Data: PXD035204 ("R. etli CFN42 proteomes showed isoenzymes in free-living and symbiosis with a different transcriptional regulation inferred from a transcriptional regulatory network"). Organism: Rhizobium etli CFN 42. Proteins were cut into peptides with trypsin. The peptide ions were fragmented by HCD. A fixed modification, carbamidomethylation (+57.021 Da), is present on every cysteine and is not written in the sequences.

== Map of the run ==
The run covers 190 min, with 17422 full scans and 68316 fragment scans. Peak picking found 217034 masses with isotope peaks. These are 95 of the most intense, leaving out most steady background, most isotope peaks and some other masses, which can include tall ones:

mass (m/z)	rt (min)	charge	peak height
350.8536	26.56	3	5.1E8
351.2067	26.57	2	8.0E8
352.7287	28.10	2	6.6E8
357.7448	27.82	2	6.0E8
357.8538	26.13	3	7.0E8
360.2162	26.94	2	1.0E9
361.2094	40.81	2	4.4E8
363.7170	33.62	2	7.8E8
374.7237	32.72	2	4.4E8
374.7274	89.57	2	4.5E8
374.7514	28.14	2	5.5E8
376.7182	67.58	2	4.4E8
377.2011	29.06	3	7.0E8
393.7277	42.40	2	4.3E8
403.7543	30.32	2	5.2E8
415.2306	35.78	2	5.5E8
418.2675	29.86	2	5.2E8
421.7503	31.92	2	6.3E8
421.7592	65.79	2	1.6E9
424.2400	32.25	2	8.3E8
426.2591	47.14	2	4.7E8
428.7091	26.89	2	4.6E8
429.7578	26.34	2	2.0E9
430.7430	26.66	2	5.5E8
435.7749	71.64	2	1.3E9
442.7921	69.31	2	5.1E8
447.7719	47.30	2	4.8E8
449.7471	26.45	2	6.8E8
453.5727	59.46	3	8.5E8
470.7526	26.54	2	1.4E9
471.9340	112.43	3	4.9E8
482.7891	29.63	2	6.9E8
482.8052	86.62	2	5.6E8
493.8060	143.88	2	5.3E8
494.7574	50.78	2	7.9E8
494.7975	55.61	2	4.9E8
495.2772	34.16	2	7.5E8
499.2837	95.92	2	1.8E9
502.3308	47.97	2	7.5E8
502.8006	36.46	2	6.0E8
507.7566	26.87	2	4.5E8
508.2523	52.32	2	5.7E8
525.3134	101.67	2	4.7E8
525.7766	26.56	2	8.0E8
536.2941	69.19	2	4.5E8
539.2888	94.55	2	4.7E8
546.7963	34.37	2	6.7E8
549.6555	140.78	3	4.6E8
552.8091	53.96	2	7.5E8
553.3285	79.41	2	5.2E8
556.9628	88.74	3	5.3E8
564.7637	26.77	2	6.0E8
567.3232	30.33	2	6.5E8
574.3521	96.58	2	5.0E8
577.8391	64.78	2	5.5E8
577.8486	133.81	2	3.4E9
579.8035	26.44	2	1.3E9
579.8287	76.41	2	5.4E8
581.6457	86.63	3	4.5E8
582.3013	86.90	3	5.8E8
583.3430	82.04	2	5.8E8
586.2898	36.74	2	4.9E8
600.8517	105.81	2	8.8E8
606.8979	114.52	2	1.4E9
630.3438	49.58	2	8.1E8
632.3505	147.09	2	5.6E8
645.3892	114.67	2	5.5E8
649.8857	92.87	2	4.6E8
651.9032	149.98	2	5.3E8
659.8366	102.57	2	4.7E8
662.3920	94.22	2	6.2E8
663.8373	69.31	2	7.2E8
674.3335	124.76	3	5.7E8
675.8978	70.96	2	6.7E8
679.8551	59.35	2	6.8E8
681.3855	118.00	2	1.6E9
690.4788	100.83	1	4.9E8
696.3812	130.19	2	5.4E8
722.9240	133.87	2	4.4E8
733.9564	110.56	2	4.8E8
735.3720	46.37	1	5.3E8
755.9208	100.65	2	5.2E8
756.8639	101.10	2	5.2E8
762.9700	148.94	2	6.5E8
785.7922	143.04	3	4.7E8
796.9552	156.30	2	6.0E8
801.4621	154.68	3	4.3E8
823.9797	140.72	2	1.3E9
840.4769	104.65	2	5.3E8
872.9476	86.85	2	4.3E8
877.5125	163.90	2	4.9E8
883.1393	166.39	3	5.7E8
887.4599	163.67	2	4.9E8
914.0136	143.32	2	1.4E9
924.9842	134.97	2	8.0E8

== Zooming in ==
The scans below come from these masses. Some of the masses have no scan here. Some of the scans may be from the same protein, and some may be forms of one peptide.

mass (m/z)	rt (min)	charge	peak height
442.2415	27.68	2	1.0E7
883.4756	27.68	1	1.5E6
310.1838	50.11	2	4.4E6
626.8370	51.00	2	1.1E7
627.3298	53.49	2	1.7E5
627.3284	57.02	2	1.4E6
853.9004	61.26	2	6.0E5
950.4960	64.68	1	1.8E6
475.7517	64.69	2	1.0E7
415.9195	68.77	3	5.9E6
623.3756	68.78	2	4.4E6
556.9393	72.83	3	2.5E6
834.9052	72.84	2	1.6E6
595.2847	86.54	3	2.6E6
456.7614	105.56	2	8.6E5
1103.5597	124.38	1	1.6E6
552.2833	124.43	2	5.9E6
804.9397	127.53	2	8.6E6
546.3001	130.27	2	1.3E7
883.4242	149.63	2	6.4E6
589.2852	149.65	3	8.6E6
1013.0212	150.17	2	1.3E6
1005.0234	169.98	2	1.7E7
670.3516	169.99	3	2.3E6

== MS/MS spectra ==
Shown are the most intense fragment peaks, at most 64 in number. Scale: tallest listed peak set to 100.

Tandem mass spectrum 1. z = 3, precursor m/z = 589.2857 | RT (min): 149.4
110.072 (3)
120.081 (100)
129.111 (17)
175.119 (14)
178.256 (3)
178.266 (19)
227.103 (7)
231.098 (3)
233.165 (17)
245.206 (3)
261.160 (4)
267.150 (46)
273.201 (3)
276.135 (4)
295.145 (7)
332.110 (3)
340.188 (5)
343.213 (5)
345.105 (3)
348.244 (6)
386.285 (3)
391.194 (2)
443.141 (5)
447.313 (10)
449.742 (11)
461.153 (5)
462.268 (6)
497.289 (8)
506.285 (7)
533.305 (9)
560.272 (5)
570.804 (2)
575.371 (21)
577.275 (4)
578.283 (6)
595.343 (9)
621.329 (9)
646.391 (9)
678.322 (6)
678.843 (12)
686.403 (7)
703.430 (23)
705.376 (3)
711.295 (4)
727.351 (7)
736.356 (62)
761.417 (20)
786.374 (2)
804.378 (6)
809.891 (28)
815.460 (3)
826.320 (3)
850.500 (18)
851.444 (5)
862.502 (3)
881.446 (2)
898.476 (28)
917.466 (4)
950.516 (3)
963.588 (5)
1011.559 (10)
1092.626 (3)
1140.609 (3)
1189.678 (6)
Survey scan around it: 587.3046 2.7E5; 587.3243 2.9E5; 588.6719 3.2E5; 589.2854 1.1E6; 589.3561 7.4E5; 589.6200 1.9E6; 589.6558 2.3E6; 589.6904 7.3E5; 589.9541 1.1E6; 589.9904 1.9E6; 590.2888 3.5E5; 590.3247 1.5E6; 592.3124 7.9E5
Peak labels:
ion	m/z
y1 +R	175.119
y4 +SSI	462.268
y5 +A	533.305
y6 +L	646.391
y7 +D	761.417
y8 +H	898.476
y8^2+	449.742
y9 +L	1011.559
y9^2+	506.285
y10 +E	1140.609
y10^2+	570.804
y11^2+ +T	621.329
y12^2+ +D	678.843
y13^2+ +D	736.356
y14^2+ +F	809.891
b2 +FF	295.145
y8-NH3	881.446
y13-H2O^2+	727.351
a2	267.150
TE internal	231.098
DDT internal	332.110
DDTE internal	461.153
imm H	110.072
imm F	120.081
Sequence: FFDDTELHDLASSIR (0.99)
From: Chromosome partitioning protein B (parB, Q2K2S4)

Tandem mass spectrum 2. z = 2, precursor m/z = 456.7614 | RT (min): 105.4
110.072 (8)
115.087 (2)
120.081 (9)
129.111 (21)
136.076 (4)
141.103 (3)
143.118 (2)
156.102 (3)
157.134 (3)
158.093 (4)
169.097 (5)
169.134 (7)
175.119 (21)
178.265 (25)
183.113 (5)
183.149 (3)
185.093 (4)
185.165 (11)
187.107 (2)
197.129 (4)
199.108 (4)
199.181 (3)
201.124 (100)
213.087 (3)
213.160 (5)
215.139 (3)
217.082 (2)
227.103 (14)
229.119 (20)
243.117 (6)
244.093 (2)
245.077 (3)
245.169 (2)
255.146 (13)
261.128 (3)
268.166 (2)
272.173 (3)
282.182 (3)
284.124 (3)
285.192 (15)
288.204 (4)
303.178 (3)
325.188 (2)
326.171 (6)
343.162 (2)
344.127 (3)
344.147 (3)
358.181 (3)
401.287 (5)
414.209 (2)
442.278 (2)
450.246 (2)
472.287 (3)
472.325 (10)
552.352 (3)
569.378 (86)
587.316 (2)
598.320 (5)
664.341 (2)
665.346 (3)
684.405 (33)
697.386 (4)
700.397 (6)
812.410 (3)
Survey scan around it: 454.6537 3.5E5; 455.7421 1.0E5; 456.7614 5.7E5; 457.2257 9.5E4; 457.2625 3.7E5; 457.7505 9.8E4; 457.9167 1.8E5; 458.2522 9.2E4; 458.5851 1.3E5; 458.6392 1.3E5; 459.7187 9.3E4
Peak labels:
ion	m/z
y1 +R	175.119
y2 +L	288.204
y3 +L	401.287
y4 +A	472.325
y5 +P	569.378
y5^2+	285.192
y6 +D	684.405
b2 +DI	229.119
b3 +D	344.147
y1-NH3	158.093
y5-NH3	552.352
a2	201.124
PA-CO internal	141.103
PA internal	169.097
DP-CO internal	185.093
DP internal	213.087
PAL internal	282.182
DPA internal	284.124
IDP internal	326.171
Sequence: DIDPALLR (0.99)
From: Sulfite reductase, beta subunit (Hemoprotein) protein (cobG, Q2JZY8)

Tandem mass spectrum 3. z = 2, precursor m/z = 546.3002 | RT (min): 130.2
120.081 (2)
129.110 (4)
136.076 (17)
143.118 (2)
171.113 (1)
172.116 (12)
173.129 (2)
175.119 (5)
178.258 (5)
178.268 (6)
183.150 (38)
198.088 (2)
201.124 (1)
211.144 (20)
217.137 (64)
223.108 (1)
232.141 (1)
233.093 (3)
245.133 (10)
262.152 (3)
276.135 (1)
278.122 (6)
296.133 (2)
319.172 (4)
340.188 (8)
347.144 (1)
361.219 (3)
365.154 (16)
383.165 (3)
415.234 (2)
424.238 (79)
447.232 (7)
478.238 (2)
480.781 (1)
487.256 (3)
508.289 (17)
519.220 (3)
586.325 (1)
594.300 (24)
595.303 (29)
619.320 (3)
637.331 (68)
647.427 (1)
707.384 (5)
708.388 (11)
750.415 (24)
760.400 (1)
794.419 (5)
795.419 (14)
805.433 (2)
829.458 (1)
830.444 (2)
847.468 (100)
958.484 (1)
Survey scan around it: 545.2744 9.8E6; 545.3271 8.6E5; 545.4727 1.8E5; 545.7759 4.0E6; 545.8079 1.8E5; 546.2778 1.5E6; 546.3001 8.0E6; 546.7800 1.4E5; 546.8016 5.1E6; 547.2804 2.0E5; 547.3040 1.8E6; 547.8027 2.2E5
Peak labels:
ion	m/z
y1 +R	175.119
y2 +S	262.152
y3 +V	361.219
y4 +F	508.289
y5 +E	637.331
y5^2+	319.172
y6 +I	750.415
y7 +P	847.468
y7^2+	424.238
y8^2+ +I	480.781
b2 +MI	245.133
b7	830.444
y5-H2O	619.320
y7-H2O	829.458
y7-H2O^2+	415.234
a2	217.137
IP-CO internal	183.150
IP internal	211.144
PIE internal	340.188
PIEF internal	487.256
PIEFV internal	586.325
imm F	120.081
Sequence: MIPIEFVSR (0.99)
From: Chromosome partitioning protein B (parB, Q2K2S4)

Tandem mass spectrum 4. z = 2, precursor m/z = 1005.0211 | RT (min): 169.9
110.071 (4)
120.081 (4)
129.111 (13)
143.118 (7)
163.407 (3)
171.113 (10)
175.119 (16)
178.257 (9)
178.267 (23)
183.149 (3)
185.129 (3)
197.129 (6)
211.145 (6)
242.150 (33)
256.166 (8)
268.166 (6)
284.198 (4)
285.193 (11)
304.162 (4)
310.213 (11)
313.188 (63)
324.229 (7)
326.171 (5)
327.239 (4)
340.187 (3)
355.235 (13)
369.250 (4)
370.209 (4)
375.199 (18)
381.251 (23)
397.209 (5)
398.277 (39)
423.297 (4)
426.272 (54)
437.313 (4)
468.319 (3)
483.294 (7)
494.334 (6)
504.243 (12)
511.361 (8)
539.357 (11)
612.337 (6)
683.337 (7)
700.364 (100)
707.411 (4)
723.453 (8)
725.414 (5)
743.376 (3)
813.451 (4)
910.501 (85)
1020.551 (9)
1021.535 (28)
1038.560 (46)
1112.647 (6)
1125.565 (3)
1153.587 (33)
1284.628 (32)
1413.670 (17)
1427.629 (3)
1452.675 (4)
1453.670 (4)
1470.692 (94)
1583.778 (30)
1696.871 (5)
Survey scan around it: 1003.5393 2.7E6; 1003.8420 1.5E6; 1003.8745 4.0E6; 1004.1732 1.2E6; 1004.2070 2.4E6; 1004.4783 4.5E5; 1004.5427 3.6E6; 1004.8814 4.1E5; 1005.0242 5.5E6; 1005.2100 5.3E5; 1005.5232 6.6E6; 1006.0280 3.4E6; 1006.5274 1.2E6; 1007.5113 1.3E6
Peak labels:
ion	m/z
y1 +R	175.119
y2 +E	304.162
y3 +A	375.199
y4 +E	504.243
y6 +PV	700.364
y7 +I	813.451
y8 +P	910.501
y9 +Q	1038.560
y10 +D	1153.587
y11 +M	1284.628
y12 +E	1413.670
y13 +G	1470.692
y14 +I	1583.778
y15 +L	1696.871
b2 +GL	171.113
b3 +A	242.150
b4 +A	313.188
b5 +L	426.272
b6 +I	539.357
b8 +GE	725.414
y6-NH3	683.337
y9-H2O	1020.551
y9-NH3	1021.535
y13-H2O	1452.675
y13-NH3	1453.670
b8-H2O	707.411
a2	143.118
a4	285.193
a5	398.277
a6	511.361
PI-CO internal	183.149
LA internal	185.129
PV internal	197.129
PI internal	211.145
LAA internal	256.166
LIG internal	284.198
IPV internal	310.213
PVE internal	326.171
ALIG internal	355.235
LAAL internal	369.250
PVEA internal	397.209
Sequence: GLAALIGEMDQPIPVEAER (0.99)
From: Chromosome partitioning protein B (parB, Q2K2S4)

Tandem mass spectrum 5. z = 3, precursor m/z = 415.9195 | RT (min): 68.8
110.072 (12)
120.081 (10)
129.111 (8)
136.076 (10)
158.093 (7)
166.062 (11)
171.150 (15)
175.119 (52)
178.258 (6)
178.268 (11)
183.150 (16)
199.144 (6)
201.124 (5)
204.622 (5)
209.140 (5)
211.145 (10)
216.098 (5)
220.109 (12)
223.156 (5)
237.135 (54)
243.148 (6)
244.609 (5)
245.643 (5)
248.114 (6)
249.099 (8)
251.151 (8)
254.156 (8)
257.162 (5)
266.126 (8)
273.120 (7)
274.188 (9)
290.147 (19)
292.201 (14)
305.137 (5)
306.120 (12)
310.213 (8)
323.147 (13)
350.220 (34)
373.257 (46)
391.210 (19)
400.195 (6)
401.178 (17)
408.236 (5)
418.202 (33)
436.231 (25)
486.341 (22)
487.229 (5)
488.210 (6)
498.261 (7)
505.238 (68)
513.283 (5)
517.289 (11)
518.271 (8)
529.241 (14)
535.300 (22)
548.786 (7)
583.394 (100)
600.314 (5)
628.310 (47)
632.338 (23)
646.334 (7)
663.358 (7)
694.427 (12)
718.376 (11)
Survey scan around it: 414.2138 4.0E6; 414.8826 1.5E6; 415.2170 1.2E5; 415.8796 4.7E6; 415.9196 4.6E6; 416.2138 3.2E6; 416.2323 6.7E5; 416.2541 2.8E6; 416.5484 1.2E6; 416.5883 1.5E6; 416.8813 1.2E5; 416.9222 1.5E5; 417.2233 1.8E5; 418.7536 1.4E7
Peak labels:
ion	m/z
y1 +R	175.119
y2 +V	274.188
y3 +V	373.257
y4 +I	486.341
y5 +P	583.394
y5^2+	292.201
b2 +QH	266.126
b3 +G	323.147
b4 +I	436.231
b5 +V	535.300
b6 +Q	663.358
y1-NH3	158.093
y2-NH3	257.162
y6-NH3	694.427
b2-H2O	248.114
b2-NH3	249.099
b3-H2O	305.137
b3-NH3	306.120
b5-H2O	517.289
b5-NH3	518.271
b6-NH3	646.334
a4	408.236
VV-CO internal	171.150
PI-CO internal	183.150
VV internal	199.144
PI internal	211.145
PIV internal	310.213
imm H	110.072
Sequence: QHGIVQPIVVR (0.99)
From: Chromosome partitioning protein B (parB, Q2K2S4)

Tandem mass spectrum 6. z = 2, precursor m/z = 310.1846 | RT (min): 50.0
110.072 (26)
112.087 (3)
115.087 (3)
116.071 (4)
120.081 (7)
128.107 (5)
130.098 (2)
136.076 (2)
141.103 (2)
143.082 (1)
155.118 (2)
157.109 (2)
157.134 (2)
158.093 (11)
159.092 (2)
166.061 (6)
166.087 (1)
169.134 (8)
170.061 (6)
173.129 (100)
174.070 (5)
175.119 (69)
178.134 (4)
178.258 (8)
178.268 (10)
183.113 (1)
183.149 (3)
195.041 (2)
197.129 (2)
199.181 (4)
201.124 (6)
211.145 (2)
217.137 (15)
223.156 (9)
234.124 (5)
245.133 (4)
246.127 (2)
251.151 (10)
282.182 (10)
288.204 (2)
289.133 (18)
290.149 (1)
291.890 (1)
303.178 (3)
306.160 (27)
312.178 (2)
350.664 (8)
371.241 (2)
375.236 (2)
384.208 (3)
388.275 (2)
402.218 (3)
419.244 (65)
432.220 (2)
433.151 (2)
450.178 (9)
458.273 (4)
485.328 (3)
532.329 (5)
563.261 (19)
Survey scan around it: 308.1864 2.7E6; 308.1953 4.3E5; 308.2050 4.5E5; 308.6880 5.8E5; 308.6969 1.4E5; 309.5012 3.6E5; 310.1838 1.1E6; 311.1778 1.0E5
Peak labels: none made
Sequence: none found

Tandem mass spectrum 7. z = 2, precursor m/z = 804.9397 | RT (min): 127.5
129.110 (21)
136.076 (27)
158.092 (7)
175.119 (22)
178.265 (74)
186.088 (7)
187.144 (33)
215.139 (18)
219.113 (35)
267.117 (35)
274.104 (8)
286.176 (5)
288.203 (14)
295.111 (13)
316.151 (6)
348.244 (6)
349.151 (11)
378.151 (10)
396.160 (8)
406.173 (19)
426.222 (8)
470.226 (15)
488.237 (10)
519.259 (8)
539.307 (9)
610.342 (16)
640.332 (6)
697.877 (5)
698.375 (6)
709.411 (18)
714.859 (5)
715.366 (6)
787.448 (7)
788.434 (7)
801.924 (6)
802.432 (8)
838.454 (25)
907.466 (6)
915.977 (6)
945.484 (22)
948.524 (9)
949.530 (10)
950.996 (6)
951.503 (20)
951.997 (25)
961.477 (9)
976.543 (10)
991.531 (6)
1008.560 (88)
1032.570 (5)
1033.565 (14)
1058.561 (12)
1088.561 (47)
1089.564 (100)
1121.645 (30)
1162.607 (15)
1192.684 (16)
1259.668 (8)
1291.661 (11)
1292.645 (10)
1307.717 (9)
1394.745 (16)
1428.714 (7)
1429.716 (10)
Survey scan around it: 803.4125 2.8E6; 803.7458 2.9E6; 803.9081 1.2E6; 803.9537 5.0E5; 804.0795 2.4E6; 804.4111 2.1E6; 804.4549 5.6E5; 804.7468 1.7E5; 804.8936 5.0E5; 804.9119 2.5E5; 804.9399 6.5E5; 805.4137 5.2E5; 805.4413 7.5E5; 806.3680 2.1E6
Peak labels:
ion	m/z
y1 +R	175.119
y3 +NH	426.222
y4 +I	539.307
y5 +A	610.342
y6 +V	709.411
y7 +E	838.454
y9 +GL	1008.560
y10 +L	1121.645
y11 +A	1192.684
y12 +D	1307.717
y13 +S	1394.745
y13^2+	697.877
b2 +TL	215.139
b5 +SDA	488.237
y1-NH3	158.092
y9-NH3	991.531
b5-H2O	470.226
b7-H2O	640.332
a2	187.144
SDA internal	274.104
LSD internal	316.151
y13^2+ 13C	698.375
Sequence: TLSDALGLEVAINHR (0.99)
From: Chromosome partitioning protein B (parB, Q2K2S4)

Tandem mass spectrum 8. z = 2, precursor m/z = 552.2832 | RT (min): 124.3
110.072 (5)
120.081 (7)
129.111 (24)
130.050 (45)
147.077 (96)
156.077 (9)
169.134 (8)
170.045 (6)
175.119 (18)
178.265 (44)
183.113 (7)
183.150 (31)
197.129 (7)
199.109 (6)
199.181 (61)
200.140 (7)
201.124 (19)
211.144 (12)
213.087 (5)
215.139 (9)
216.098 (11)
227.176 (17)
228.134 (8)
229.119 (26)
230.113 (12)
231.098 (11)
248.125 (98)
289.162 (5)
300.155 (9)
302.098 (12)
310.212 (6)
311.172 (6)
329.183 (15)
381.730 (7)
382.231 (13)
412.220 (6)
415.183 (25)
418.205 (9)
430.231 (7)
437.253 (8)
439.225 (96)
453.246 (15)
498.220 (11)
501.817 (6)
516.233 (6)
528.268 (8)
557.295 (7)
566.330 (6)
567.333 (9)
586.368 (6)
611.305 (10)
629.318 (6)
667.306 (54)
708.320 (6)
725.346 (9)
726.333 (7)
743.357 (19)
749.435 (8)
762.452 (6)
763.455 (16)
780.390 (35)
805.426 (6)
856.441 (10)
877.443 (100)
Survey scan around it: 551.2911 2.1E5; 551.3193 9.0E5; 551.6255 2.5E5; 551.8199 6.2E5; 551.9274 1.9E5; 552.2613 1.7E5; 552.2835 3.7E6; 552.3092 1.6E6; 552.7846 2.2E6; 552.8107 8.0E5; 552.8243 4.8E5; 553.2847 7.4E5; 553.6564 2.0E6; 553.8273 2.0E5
Peak labels:
ion	m/z
y1 +Q	147.077
y2 +T	248.125
b2 +LD	229.119
b3 +A	300.155
b4 +D	415.183
b5 +L	528.268
b6 +T	629.318
b7 +N	743.357
b8 +I	856.441
y1-NH3	130.050
y2-H2O	230.113
y2-NH3	231.098
b6-H2O	611.305
b7-H2O	725.346
b7-NH3	726.333
a2	201.124
DAD internal	302.098
LTN-H2O internal	311.172
LTN internal	329.183
TNIT internal	430.231
Sequence: LDADLTNITQ (0.99)
From: Pseudoazurin (RHE_PD00298, Q8KIP1)

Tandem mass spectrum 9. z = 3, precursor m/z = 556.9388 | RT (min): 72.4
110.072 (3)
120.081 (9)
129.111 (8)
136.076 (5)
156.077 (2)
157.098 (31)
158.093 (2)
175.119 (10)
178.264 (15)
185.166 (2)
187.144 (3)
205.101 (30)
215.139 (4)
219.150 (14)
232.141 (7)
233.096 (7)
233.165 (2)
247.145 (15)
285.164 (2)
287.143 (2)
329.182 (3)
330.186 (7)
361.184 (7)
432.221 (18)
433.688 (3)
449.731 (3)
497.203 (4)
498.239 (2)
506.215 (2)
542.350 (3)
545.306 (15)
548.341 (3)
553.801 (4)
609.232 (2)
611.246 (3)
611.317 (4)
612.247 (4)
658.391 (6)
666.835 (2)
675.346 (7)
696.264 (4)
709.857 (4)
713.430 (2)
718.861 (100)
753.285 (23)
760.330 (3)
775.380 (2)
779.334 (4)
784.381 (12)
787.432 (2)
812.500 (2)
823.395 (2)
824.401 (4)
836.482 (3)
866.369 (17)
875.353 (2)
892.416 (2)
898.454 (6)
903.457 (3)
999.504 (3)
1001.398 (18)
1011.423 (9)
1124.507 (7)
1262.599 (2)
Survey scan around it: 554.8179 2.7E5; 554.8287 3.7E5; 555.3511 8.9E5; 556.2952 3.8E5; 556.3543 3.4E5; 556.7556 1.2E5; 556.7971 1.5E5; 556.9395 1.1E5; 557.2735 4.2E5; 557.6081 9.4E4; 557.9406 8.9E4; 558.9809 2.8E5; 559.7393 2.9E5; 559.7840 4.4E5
Peak labels:
ion	m/z
y1 +R	175.119
y3 +GE	361.184
y4 +A	432.221
y5 +I	545.306
y6 +I	658.391
y7 +E	787.432
y9^2+ +RY	553.801
y10^2+ +D	611.317
y11^2+ +Q	675.346
y12^2+ +S	718.861
y13^2+ +M	784.381
b2 +TM	233.096
b8	1011.423
b8^2+	506.215
b9 +I	1124.507
y1-NH3	158.093
y11-NH3^2+	666.835
y12-H2O^2+	709.857
y13-H2O^2+	775.380
a2	205.101
imm Y	136.076
Sequence: TMSQDRYEIIAGER (0.99)
From: Chromosome partitioning protein B (parB, Q2K2S4)

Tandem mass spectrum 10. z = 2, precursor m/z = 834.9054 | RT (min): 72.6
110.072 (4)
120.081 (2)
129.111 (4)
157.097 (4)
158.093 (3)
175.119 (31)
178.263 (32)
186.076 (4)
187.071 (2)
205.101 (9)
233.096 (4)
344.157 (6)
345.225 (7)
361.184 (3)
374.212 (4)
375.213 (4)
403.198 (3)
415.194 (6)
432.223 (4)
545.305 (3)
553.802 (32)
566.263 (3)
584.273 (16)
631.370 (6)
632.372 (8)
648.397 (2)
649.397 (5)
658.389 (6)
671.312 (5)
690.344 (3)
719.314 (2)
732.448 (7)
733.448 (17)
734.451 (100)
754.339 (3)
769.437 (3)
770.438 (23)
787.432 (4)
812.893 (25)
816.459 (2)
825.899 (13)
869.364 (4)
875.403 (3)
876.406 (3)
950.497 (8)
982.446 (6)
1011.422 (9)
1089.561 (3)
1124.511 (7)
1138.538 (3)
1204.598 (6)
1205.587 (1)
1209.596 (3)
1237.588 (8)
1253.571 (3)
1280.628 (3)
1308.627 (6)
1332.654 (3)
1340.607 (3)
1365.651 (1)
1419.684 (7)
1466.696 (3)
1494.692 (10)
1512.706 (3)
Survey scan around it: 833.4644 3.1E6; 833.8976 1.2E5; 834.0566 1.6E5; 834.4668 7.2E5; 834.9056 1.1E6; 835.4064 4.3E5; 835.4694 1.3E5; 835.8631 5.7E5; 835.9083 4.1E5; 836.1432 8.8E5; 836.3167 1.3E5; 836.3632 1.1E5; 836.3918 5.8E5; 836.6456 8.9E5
The same neutral mass as scan 9, at another charge and at about the same time. The peaks in common include that scan's b9, y1, y3, y4, y5, y6, y7 and y9^2+.
Peak labels:
ion	m/z
y1 +R	175.119
y3 +GE	361.184
y4 +A	432.223
y5 +I	545.305
y6 +I	658.389
y7 +E	787.432
y8 +Y	950.497
y9^2+ +R	553.802
b2 +TM	233.096
b6	719.314
b8 +YE	1011.422
b9 +I	1124.511
b10 +I	1237.588
b11 +A	1308.627
b12 +G	1365.651
b13 +E	1494.692
y1-NH3	158.093
y3-NH3	344.157
y4-NH3	415.194
y9-NH3	1089.561
y10-NH3	1204.598
y11-NH3	1332.654
y12-NH3	1419.684
a2	205.101
a10	1209.596
a11	1280.628
a13	1466.696
parent-H2O^2+	825.899
Sequence: TMSQDRYEIIAGER (0.99)
From: Chromosome partitioning protein B (parB, Q2K2S4)

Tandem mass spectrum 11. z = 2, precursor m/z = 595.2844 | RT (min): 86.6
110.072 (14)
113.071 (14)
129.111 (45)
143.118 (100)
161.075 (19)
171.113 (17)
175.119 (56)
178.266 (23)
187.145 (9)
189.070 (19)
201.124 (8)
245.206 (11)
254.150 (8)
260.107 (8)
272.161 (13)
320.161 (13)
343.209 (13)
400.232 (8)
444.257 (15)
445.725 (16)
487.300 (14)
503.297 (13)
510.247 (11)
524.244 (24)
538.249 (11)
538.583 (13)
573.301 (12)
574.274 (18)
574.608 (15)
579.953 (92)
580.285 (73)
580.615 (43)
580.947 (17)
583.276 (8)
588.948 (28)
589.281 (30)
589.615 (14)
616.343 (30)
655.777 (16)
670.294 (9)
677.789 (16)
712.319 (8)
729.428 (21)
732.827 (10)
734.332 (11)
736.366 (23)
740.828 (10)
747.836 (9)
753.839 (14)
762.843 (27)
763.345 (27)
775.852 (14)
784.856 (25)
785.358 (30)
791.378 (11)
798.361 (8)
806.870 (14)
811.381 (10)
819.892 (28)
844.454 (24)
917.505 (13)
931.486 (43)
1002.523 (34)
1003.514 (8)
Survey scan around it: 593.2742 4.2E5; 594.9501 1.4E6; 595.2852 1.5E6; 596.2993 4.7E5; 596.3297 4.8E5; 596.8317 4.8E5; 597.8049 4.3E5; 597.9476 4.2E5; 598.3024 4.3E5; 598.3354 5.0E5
Peak labels: none made
Sequence: unassigned
A peptide near this m/z would explain some peaks: GMASDIEIQAR [z=2] - y1 175.119, b2 189.070, b3 260.107, y4 487.300, y5 616.343, y6 729.428, y7 844.454, y8 931.486, y9 1002.523

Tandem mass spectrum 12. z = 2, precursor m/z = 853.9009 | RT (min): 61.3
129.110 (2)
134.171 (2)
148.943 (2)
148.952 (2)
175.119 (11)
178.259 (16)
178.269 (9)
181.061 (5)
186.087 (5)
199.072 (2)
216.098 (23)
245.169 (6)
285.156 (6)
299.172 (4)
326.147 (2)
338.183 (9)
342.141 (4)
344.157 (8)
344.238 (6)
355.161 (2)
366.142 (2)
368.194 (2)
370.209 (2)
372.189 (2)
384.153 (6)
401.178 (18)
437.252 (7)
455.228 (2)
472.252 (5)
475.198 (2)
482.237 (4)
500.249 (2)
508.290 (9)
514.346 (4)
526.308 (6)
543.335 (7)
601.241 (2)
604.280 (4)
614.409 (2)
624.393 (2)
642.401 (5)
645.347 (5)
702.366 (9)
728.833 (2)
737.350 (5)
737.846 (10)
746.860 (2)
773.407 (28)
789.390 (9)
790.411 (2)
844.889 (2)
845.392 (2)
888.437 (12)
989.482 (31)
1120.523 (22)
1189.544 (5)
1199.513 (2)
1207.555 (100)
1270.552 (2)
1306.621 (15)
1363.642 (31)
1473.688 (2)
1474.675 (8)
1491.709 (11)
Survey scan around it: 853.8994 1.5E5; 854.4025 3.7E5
Peak labels:
ion	m/z
y1 +R	175.119
y2 +Y	338.183
y3 +V	437.252
y4 +A	508.290
y5 +H	645.347
y6 +G	702.366
y7 +A	773.407
y8 +D	888.437
y9 +T	989.482
y10 +M	1120.523
y11 +S	1207.555
y11^2+	604.280
y12 +V	1306.621
y13 +G	1363.642
y14 +Q	1491.709
b2 +SQ	216.098
b3 +Q	344.157
b4 +G	401.178
b5 +V	500.249
b12	1199.513
b13 +A	1270.552
y11-H2O	1189.544
y14-H2O	1473.688
y14-NH3	1474.675
y14-H2O^2+	737.350
y14-NH3^2+	737.846
b2-NH3	199.072
b3-H2O	326.147
b4-NH3	384.153
b5-H2O	482.237
a5	472.252
parent-H2O^2+	844.889
parent-NH3^2+	845.392
QG internal	186.087
QGV internal	285.156
QGVS internal	372.189
Sequence: SQQGVSMTDAGHAVYR (0.99)
From: HTH-type transcriptional regulator TtuA (RHE_PC00185, Q2K1M8)

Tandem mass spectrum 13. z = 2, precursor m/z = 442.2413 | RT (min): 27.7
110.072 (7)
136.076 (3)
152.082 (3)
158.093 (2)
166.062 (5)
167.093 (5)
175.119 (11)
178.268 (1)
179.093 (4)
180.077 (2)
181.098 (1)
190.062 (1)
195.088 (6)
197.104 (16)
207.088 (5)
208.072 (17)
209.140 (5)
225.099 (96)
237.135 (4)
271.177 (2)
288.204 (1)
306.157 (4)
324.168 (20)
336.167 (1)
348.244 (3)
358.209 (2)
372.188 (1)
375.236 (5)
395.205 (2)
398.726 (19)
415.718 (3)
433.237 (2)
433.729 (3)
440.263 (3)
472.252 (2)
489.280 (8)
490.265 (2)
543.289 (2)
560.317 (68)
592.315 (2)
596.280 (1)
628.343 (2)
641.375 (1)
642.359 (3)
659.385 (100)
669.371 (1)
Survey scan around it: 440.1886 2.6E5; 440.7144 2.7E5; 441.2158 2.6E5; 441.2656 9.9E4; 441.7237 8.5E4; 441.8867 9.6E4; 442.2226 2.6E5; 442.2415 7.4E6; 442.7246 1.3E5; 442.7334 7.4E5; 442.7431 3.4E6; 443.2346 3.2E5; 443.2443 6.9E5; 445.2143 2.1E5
Peak labels:
ion	m/z
y1 +R	175.119
y2 +L	288.204
y3 +S	375.236
y4 +N	489.280
y5 +A	560.317
y6 +V	659.385
y7^2+ +H	398.726
b2 +SH	225.099
b3 +V	324.168
b4 +A	395.205
b6 +NS	596.280
y1-NH3	158.093
y2-NH3	271.177
y3-NH3	358.209
y4-NH3	472.252
y5-NH3	543.289
y6-H2O	641.375
y6-NH3	642.359
b2-H2O	207.088
b3-H2O	306.157
a2	197.104
parent-H2O^2+	433.237
parent-NH3^2+	433.729
HV-CO internal	209.140
HV internal	237.135
VANS internal	372.188
imm H	110.072
Sequence: SHVANSLR (0.99)
From: Chromosome partitioning protein B (parB, Q2K2S4)

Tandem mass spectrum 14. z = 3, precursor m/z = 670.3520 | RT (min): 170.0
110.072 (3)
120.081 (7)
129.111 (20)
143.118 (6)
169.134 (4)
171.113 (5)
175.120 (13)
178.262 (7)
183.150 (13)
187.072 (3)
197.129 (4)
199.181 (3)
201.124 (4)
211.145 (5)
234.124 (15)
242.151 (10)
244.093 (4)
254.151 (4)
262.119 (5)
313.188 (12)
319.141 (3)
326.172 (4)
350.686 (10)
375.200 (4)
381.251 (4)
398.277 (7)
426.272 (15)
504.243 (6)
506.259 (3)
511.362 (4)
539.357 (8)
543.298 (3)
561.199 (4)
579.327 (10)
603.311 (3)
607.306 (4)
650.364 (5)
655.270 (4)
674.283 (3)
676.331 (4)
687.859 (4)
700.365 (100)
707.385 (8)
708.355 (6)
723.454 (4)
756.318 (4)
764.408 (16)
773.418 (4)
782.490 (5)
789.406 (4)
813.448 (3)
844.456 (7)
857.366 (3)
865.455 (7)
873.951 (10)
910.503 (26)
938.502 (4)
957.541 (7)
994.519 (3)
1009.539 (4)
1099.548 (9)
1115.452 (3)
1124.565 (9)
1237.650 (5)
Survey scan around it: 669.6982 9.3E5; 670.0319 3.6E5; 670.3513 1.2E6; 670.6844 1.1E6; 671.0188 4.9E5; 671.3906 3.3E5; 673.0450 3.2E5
The same neutral mass as scan 4, in a different charge state and at about the same time. The peaks in common include that scan's b5, b6, y1, y3, y4, y6, y7 and y8.
Peak labels:
ion	m/z
y1 +R	175.120
y3 +AE	375.200
y4 +E	504.243
y5 +V	603.311
y6 +P	700.365
y6^2+	350.686
y7 +I	813.448
y8 +P	910.503
b2 +GL	171.113
b3 +A	242.151
b4 +A	313.188
b5 +L	426.272
b6 +I	539.357
b11	1099.548
a2	143.118
a5	398.277
a6	511.362
PV-CO internal	169.134
PI-CO internal	183.150
GE internal	187.072
PV internal	197.129
PI internal	211.145
DQ internal	244.093
PVE internal	326.172
Sequence: GLAALIGEMDQPIPVEAER (0.99)
From: Chromosome partitioning protein B (parB, Q2K2S4)

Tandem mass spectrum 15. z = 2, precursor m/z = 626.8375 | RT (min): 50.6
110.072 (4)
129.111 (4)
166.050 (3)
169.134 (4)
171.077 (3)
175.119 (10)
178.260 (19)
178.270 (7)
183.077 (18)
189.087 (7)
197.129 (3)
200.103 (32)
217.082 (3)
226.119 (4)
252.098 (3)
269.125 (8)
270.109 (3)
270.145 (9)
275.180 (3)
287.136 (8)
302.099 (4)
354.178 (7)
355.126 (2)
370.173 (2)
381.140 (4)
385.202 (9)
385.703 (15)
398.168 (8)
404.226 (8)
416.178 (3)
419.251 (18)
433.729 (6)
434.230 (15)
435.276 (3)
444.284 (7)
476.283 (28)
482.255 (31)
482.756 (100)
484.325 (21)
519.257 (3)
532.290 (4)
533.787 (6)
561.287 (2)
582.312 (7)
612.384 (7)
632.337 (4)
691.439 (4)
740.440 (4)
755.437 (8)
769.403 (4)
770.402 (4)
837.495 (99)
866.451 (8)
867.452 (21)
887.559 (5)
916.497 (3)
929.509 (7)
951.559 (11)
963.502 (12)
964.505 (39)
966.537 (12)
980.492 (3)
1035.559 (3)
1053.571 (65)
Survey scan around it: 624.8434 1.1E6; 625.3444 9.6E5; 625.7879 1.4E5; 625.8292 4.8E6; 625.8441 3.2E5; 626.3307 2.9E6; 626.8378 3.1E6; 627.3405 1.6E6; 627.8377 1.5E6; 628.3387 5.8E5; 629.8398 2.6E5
Peak labels:
ion	m/z
y1 +R	175.119
y4 +PVL	484.325
y5 +Q	612.384
y6 +Q	740.440
y7 +P	837.495
y7^2+	419.251
y8 +E	966.537
y9 +S	1053.571
b2 +AQ	200.103
b3 +S	287.136
b4 +E	416.178
y9-H2O	1035.559
y10-H2O^2+	582.312
b2-NH3	183.077
b3-H2O	269.125
b3-NH3	270.109
b4-H2O	398.168
PV-CO internal	169.134
SE-CO internal	189.087
PV internal	197.129
SE internal	217.082
PQ internal	226.119
PQQ internal	354.178
Sequence: AQSEPQQPVLR (0.99)
From: Chromosome partitioning protein B (parB, Q2K2S4)

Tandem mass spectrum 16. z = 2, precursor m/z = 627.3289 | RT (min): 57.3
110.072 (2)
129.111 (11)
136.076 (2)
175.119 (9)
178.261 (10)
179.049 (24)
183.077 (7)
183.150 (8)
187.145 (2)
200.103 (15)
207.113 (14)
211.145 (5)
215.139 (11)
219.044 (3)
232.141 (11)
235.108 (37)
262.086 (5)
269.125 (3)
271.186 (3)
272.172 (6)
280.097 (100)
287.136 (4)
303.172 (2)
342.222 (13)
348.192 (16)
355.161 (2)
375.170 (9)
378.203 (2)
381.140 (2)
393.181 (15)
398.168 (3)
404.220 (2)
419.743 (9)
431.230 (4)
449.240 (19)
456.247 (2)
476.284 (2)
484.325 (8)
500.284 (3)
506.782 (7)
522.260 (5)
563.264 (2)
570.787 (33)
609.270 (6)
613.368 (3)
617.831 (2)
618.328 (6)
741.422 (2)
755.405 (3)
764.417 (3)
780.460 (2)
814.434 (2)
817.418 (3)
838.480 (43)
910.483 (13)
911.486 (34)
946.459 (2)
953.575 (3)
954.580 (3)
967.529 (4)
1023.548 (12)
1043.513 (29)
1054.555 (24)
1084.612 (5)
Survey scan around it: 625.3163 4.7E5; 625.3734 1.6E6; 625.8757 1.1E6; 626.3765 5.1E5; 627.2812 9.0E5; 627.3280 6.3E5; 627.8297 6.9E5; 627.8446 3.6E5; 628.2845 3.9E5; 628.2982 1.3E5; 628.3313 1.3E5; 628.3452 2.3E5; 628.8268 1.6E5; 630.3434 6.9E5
Relative to scan 15, the neutral mass is about 0.98 Da heavier. Recurring here: scan 15's b2, b3, y1 and y4. Shifted by that mass, divided by the ion's charge: that scan's y5 to 613.368, y6 to 741.422, y7 to 838.480, y7^2+ to 419.743, y8 to 967.529.
Peak labels:
ion	m/z
y1 +R	175.119
y4 +PVL	484.325
y5 +Q(+0.98)	613.368
y6 +Q	741.422
y7 +P	838.480
y7^2+	419.743
y8 +E	967.529
y9 +S	1054.555
b2 +AQ	200.103
b3 +S	287.136
b2-NH3	183.077
b3-H2O	269.125
b4-H2O	398.168
parent-H2O^2+	618.328
EPQ internal	355.161
Sequence: AQSEPQQ(+0.98)PVLR (0.90); AQSEPQ(+0.98)QPVLR (0.05)
Localization is not certain.
From: Chromosome partitioning protein B (parB, Q2K2S4)

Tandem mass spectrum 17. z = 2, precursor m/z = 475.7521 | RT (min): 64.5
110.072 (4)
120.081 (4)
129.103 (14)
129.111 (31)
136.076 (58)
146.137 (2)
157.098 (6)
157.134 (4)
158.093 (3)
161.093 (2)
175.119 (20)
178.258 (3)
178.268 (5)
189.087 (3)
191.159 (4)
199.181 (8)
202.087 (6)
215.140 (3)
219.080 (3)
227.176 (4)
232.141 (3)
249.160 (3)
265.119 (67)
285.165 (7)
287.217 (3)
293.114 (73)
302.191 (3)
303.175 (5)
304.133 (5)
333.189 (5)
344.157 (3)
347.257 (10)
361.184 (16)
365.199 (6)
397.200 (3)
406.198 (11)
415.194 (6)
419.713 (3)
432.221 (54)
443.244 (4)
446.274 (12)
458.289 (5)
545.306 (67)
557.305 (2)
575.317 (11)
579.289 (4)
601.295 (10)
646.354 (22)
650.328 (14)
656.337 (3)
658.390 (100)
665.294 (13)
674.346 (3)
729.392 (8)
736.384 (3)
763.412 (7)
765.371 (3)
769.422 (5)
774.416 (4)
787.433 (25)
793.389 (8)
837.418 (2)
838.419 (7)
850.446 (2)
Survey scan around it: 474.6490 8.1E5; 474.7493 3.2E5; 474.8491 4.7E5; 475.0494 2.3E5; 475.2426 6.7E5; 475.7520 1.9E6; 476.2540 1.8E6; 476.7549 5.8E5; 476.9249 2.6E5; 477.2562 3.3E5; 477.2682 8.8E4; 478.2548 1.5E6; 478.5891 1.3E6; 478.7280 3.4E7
Against scan 9, this peptide measures about 718.30 Da lighter. The peaks in common include that scan's y1, y3, y4, y5, y6 and y7. Shifted by that mass: scan 9's b8 to 293.114 (b2 here), b9 to 406.198 (b3 here).
Peak labels:
ion	m/z
y1 +R	175.119
y3 +GE	361.184
y4 +A	432.221
y5 +I	545.306
y6 +I	658.390
y7 +E	787.433
b2 +YE	293.114
b3 +I	406.198
y1-NH3	158.093
y3-NH3	344.157
y4-NH3	415.194
y7-H2O	769.422
a2	265.119
II-CO internal	199.181
II internal	227.176
imm Y	136.076
Sequence: YEIIAGER (0.99)
From: Chromosome partitioning protein B (parB, Q2K2S4)

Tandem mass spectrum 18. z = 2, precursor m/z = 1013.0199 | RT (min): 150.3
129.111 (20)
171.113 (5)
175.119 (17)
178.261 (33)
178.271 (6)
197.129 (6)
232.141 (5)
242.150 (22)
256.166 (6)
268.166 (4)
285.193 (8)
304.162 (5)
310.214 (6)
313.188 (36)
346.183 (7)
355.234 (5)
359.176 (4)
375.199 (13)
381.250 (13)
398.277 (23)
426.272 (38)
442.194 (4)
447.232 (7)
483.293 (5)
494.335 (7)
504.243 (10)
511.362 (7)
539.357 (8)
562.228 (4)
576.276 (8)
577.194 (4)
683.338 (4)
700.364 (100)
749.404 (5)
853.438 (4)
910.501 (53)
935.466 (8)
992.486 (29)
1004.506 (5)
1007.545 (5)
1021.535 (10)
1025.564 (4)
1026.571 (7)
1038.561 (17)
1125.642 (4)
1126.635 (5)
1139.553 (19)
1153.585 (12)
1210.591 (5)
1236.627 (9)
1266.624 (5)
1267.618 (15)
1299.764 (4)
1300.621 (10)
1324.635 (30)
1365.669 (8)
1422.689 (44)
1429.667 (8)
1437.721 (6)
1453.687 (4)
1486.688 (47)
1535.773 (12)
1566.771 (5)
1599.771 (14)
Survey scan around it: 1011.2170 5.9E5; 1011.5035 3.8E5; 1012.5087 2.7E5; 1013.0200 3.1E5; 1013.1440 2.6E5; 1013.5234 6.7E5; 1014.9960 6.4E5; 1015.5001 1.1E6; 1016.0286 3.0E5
Compared with scan 14, the neutral mass is about 15.99 Da heavier. Shared peaks include scan 14's b4, b5, b6, y1, y3, y4, y6 and y8.
Peak labels:
ion	m/z
y1 +R	175.119
y2 +E	304.162
y3 +A	375.199
y4 +E	504.243
y6 +PV	700.364
y8 +PI	910.501
y9 +Q	1038.561
y10 +D	1153.585
y11 +M(+15.99)	1300.621
y12 +E	1429.667
y13 +G	1486.688
y14 +I	1599.771
b2 +GL	171.113
b3 +A	242.150
b4 +A	313.188
b5 +L	426.272
b6 +I	539.357
y6-NH3	683.338
y9-NH3	1021.535
y11-CH4SO	1236.627
y12-CH4SO	1365.669
y13-CH4SO	1422.689
y14-CH4SO	1535.773
a4	285.193
a5	398.277
a6	511.362
parent-NH3^2+	1004.506
PV internal	197.129
LAA internal	256.166
IPV internal	310.214
ALIG internal	355.234
Sequence: GLAALIGEM(+15.99)DQPIPVEAER (0.99)
From: Chromosome partitioning protein B (parB, Q2K2S4)

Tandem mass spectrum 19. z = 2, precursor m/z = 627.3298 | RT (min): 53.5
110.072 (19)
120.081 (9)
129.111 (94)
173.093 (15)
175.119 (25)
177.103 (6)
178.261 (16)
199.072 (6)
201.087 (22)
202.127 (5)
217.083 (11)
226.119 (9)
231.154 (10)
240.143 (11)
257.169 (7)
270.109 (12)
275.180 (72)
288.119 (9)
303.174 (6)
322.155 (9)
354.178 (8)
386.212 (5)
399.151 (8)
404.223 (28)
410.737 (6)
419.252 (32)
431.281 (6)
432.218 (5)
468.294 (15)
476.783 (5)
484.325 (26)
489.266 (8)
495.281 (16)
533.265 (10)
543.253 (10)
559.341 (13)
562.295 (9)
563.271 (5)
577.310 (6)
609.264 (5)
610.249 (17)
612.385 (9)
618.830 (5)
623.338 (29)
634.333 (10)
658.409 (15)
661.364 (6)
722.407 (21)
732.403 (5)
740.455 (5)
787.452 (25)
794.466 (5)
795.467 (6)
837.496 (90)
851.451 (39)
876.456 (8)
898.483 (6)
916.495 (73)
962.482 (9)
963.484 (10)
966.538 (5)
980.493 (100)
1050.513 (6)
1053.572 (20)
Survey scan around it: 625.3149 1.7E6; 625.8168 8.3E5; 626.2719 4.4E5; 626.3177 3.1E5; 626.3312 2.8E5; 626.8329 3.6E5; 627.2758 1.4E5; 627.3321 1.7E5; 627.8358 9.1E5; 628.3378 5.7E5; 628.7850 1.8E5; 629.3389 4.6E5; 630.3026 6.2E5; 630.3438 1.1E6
Compared with scan 15, the neutral mass is about 0.98 Da heavier. Shared peaks include that scan's y1, y4, y5, y7, y7^2+, y8 and y9. Shifted by that mass: that scan's b2 to 201.087, b3 to 288.119.
Peak labels:
ion	m/z
y1 +R	175.119
y4 +PVL	484.325
y5 +Q	612.385
y7 +PQ	837.496
y7^2+	419.252
y8 +E	966.538
y9 +S	1053.572
b2 +AQ(+0.98)	201.087
b3 +S	288.119
y7-NH3^2+	410.737
b3-H2O	270.109
b4-H2O	399.151
a2	173.093
PQQ internal	354.178
Sequence: AQ(+0.98)SEPQQPVLR (0.99)
From: Chromosome partitioning protein B (parB, Q2K2S4)

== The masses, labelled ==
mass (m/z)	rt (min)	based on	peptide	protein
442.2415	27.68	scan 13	SHVANSLR	parB
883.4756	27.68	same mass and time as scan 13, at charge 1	SHVANSLR	parB
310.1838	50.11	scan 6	unknown	-
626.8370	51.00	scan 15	AQSEPQQPVLR	parB
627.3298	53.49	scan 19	AQ(+0.98)SEPQQPVLR	parB
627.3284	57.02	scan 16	AQSEPQQ(+0.98)PVLR (site uncertain)	parB
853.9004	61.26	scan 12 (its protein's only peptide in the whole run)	SQQGVSMTDAGHAVYR	HTH-type transcriptional regulator TtuA (Q2K1M8) (rests on one peptide)
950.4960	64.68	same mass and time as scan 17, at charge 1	YEIIAGER	parB
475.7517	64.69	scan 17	YEIIAGER	parB
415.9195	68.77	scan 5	QHGIVQPIVVR	parB
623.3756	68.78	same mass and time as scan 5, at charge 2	QHGIVQPIVVR	parB
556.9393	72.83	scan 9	TMSQDRYEIIAGER	parB
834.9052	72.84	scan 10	TMSQDRYEIIAGER	parB
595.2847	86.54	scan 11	unknown	-
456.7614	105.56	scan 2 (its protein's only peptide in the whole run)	DIDPALLR	cobG (rests on one peptide)
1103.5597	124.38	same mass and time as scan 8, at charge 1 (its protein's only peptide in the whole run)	LDADLTNITQ	Pseudoazurin (Q8KIP1) (rests on one peptide)
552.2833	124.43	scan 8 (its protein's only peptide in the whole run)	LDADLTNITQ	Pseudoazurin (Q8KIP1) (rests on one peptide)
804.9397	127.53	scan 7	TLSDALGLEVAINHR	parB
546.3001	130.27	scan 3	MIPIEFVSR	parB
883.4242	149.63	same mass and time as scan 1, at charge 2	FFDDTELHDLASSIR	parB
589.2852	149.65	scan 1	FFDDTELHDLASSIR	parB
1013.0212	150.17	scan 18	GLAALIGEM(+15.99)DQPIPVEAER	parB
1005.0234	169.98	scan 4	GLAALIGEMDQPIPVEAER	parB
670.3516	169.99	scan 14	GLAALIGEMDQPIPVEAER	parB

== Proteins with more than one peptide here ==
- Scans 1, 3, 4, 5, 7, 9, 10, 13, 14, 15, 16, 17, 18 and 19: 9 peptides of Chromosome partitioning protein B (parB, Q2K2S4). These scans cover residues 13-31, 38-46, 54-93, 164-171, 229-239 and 253-267 of its 293 residues.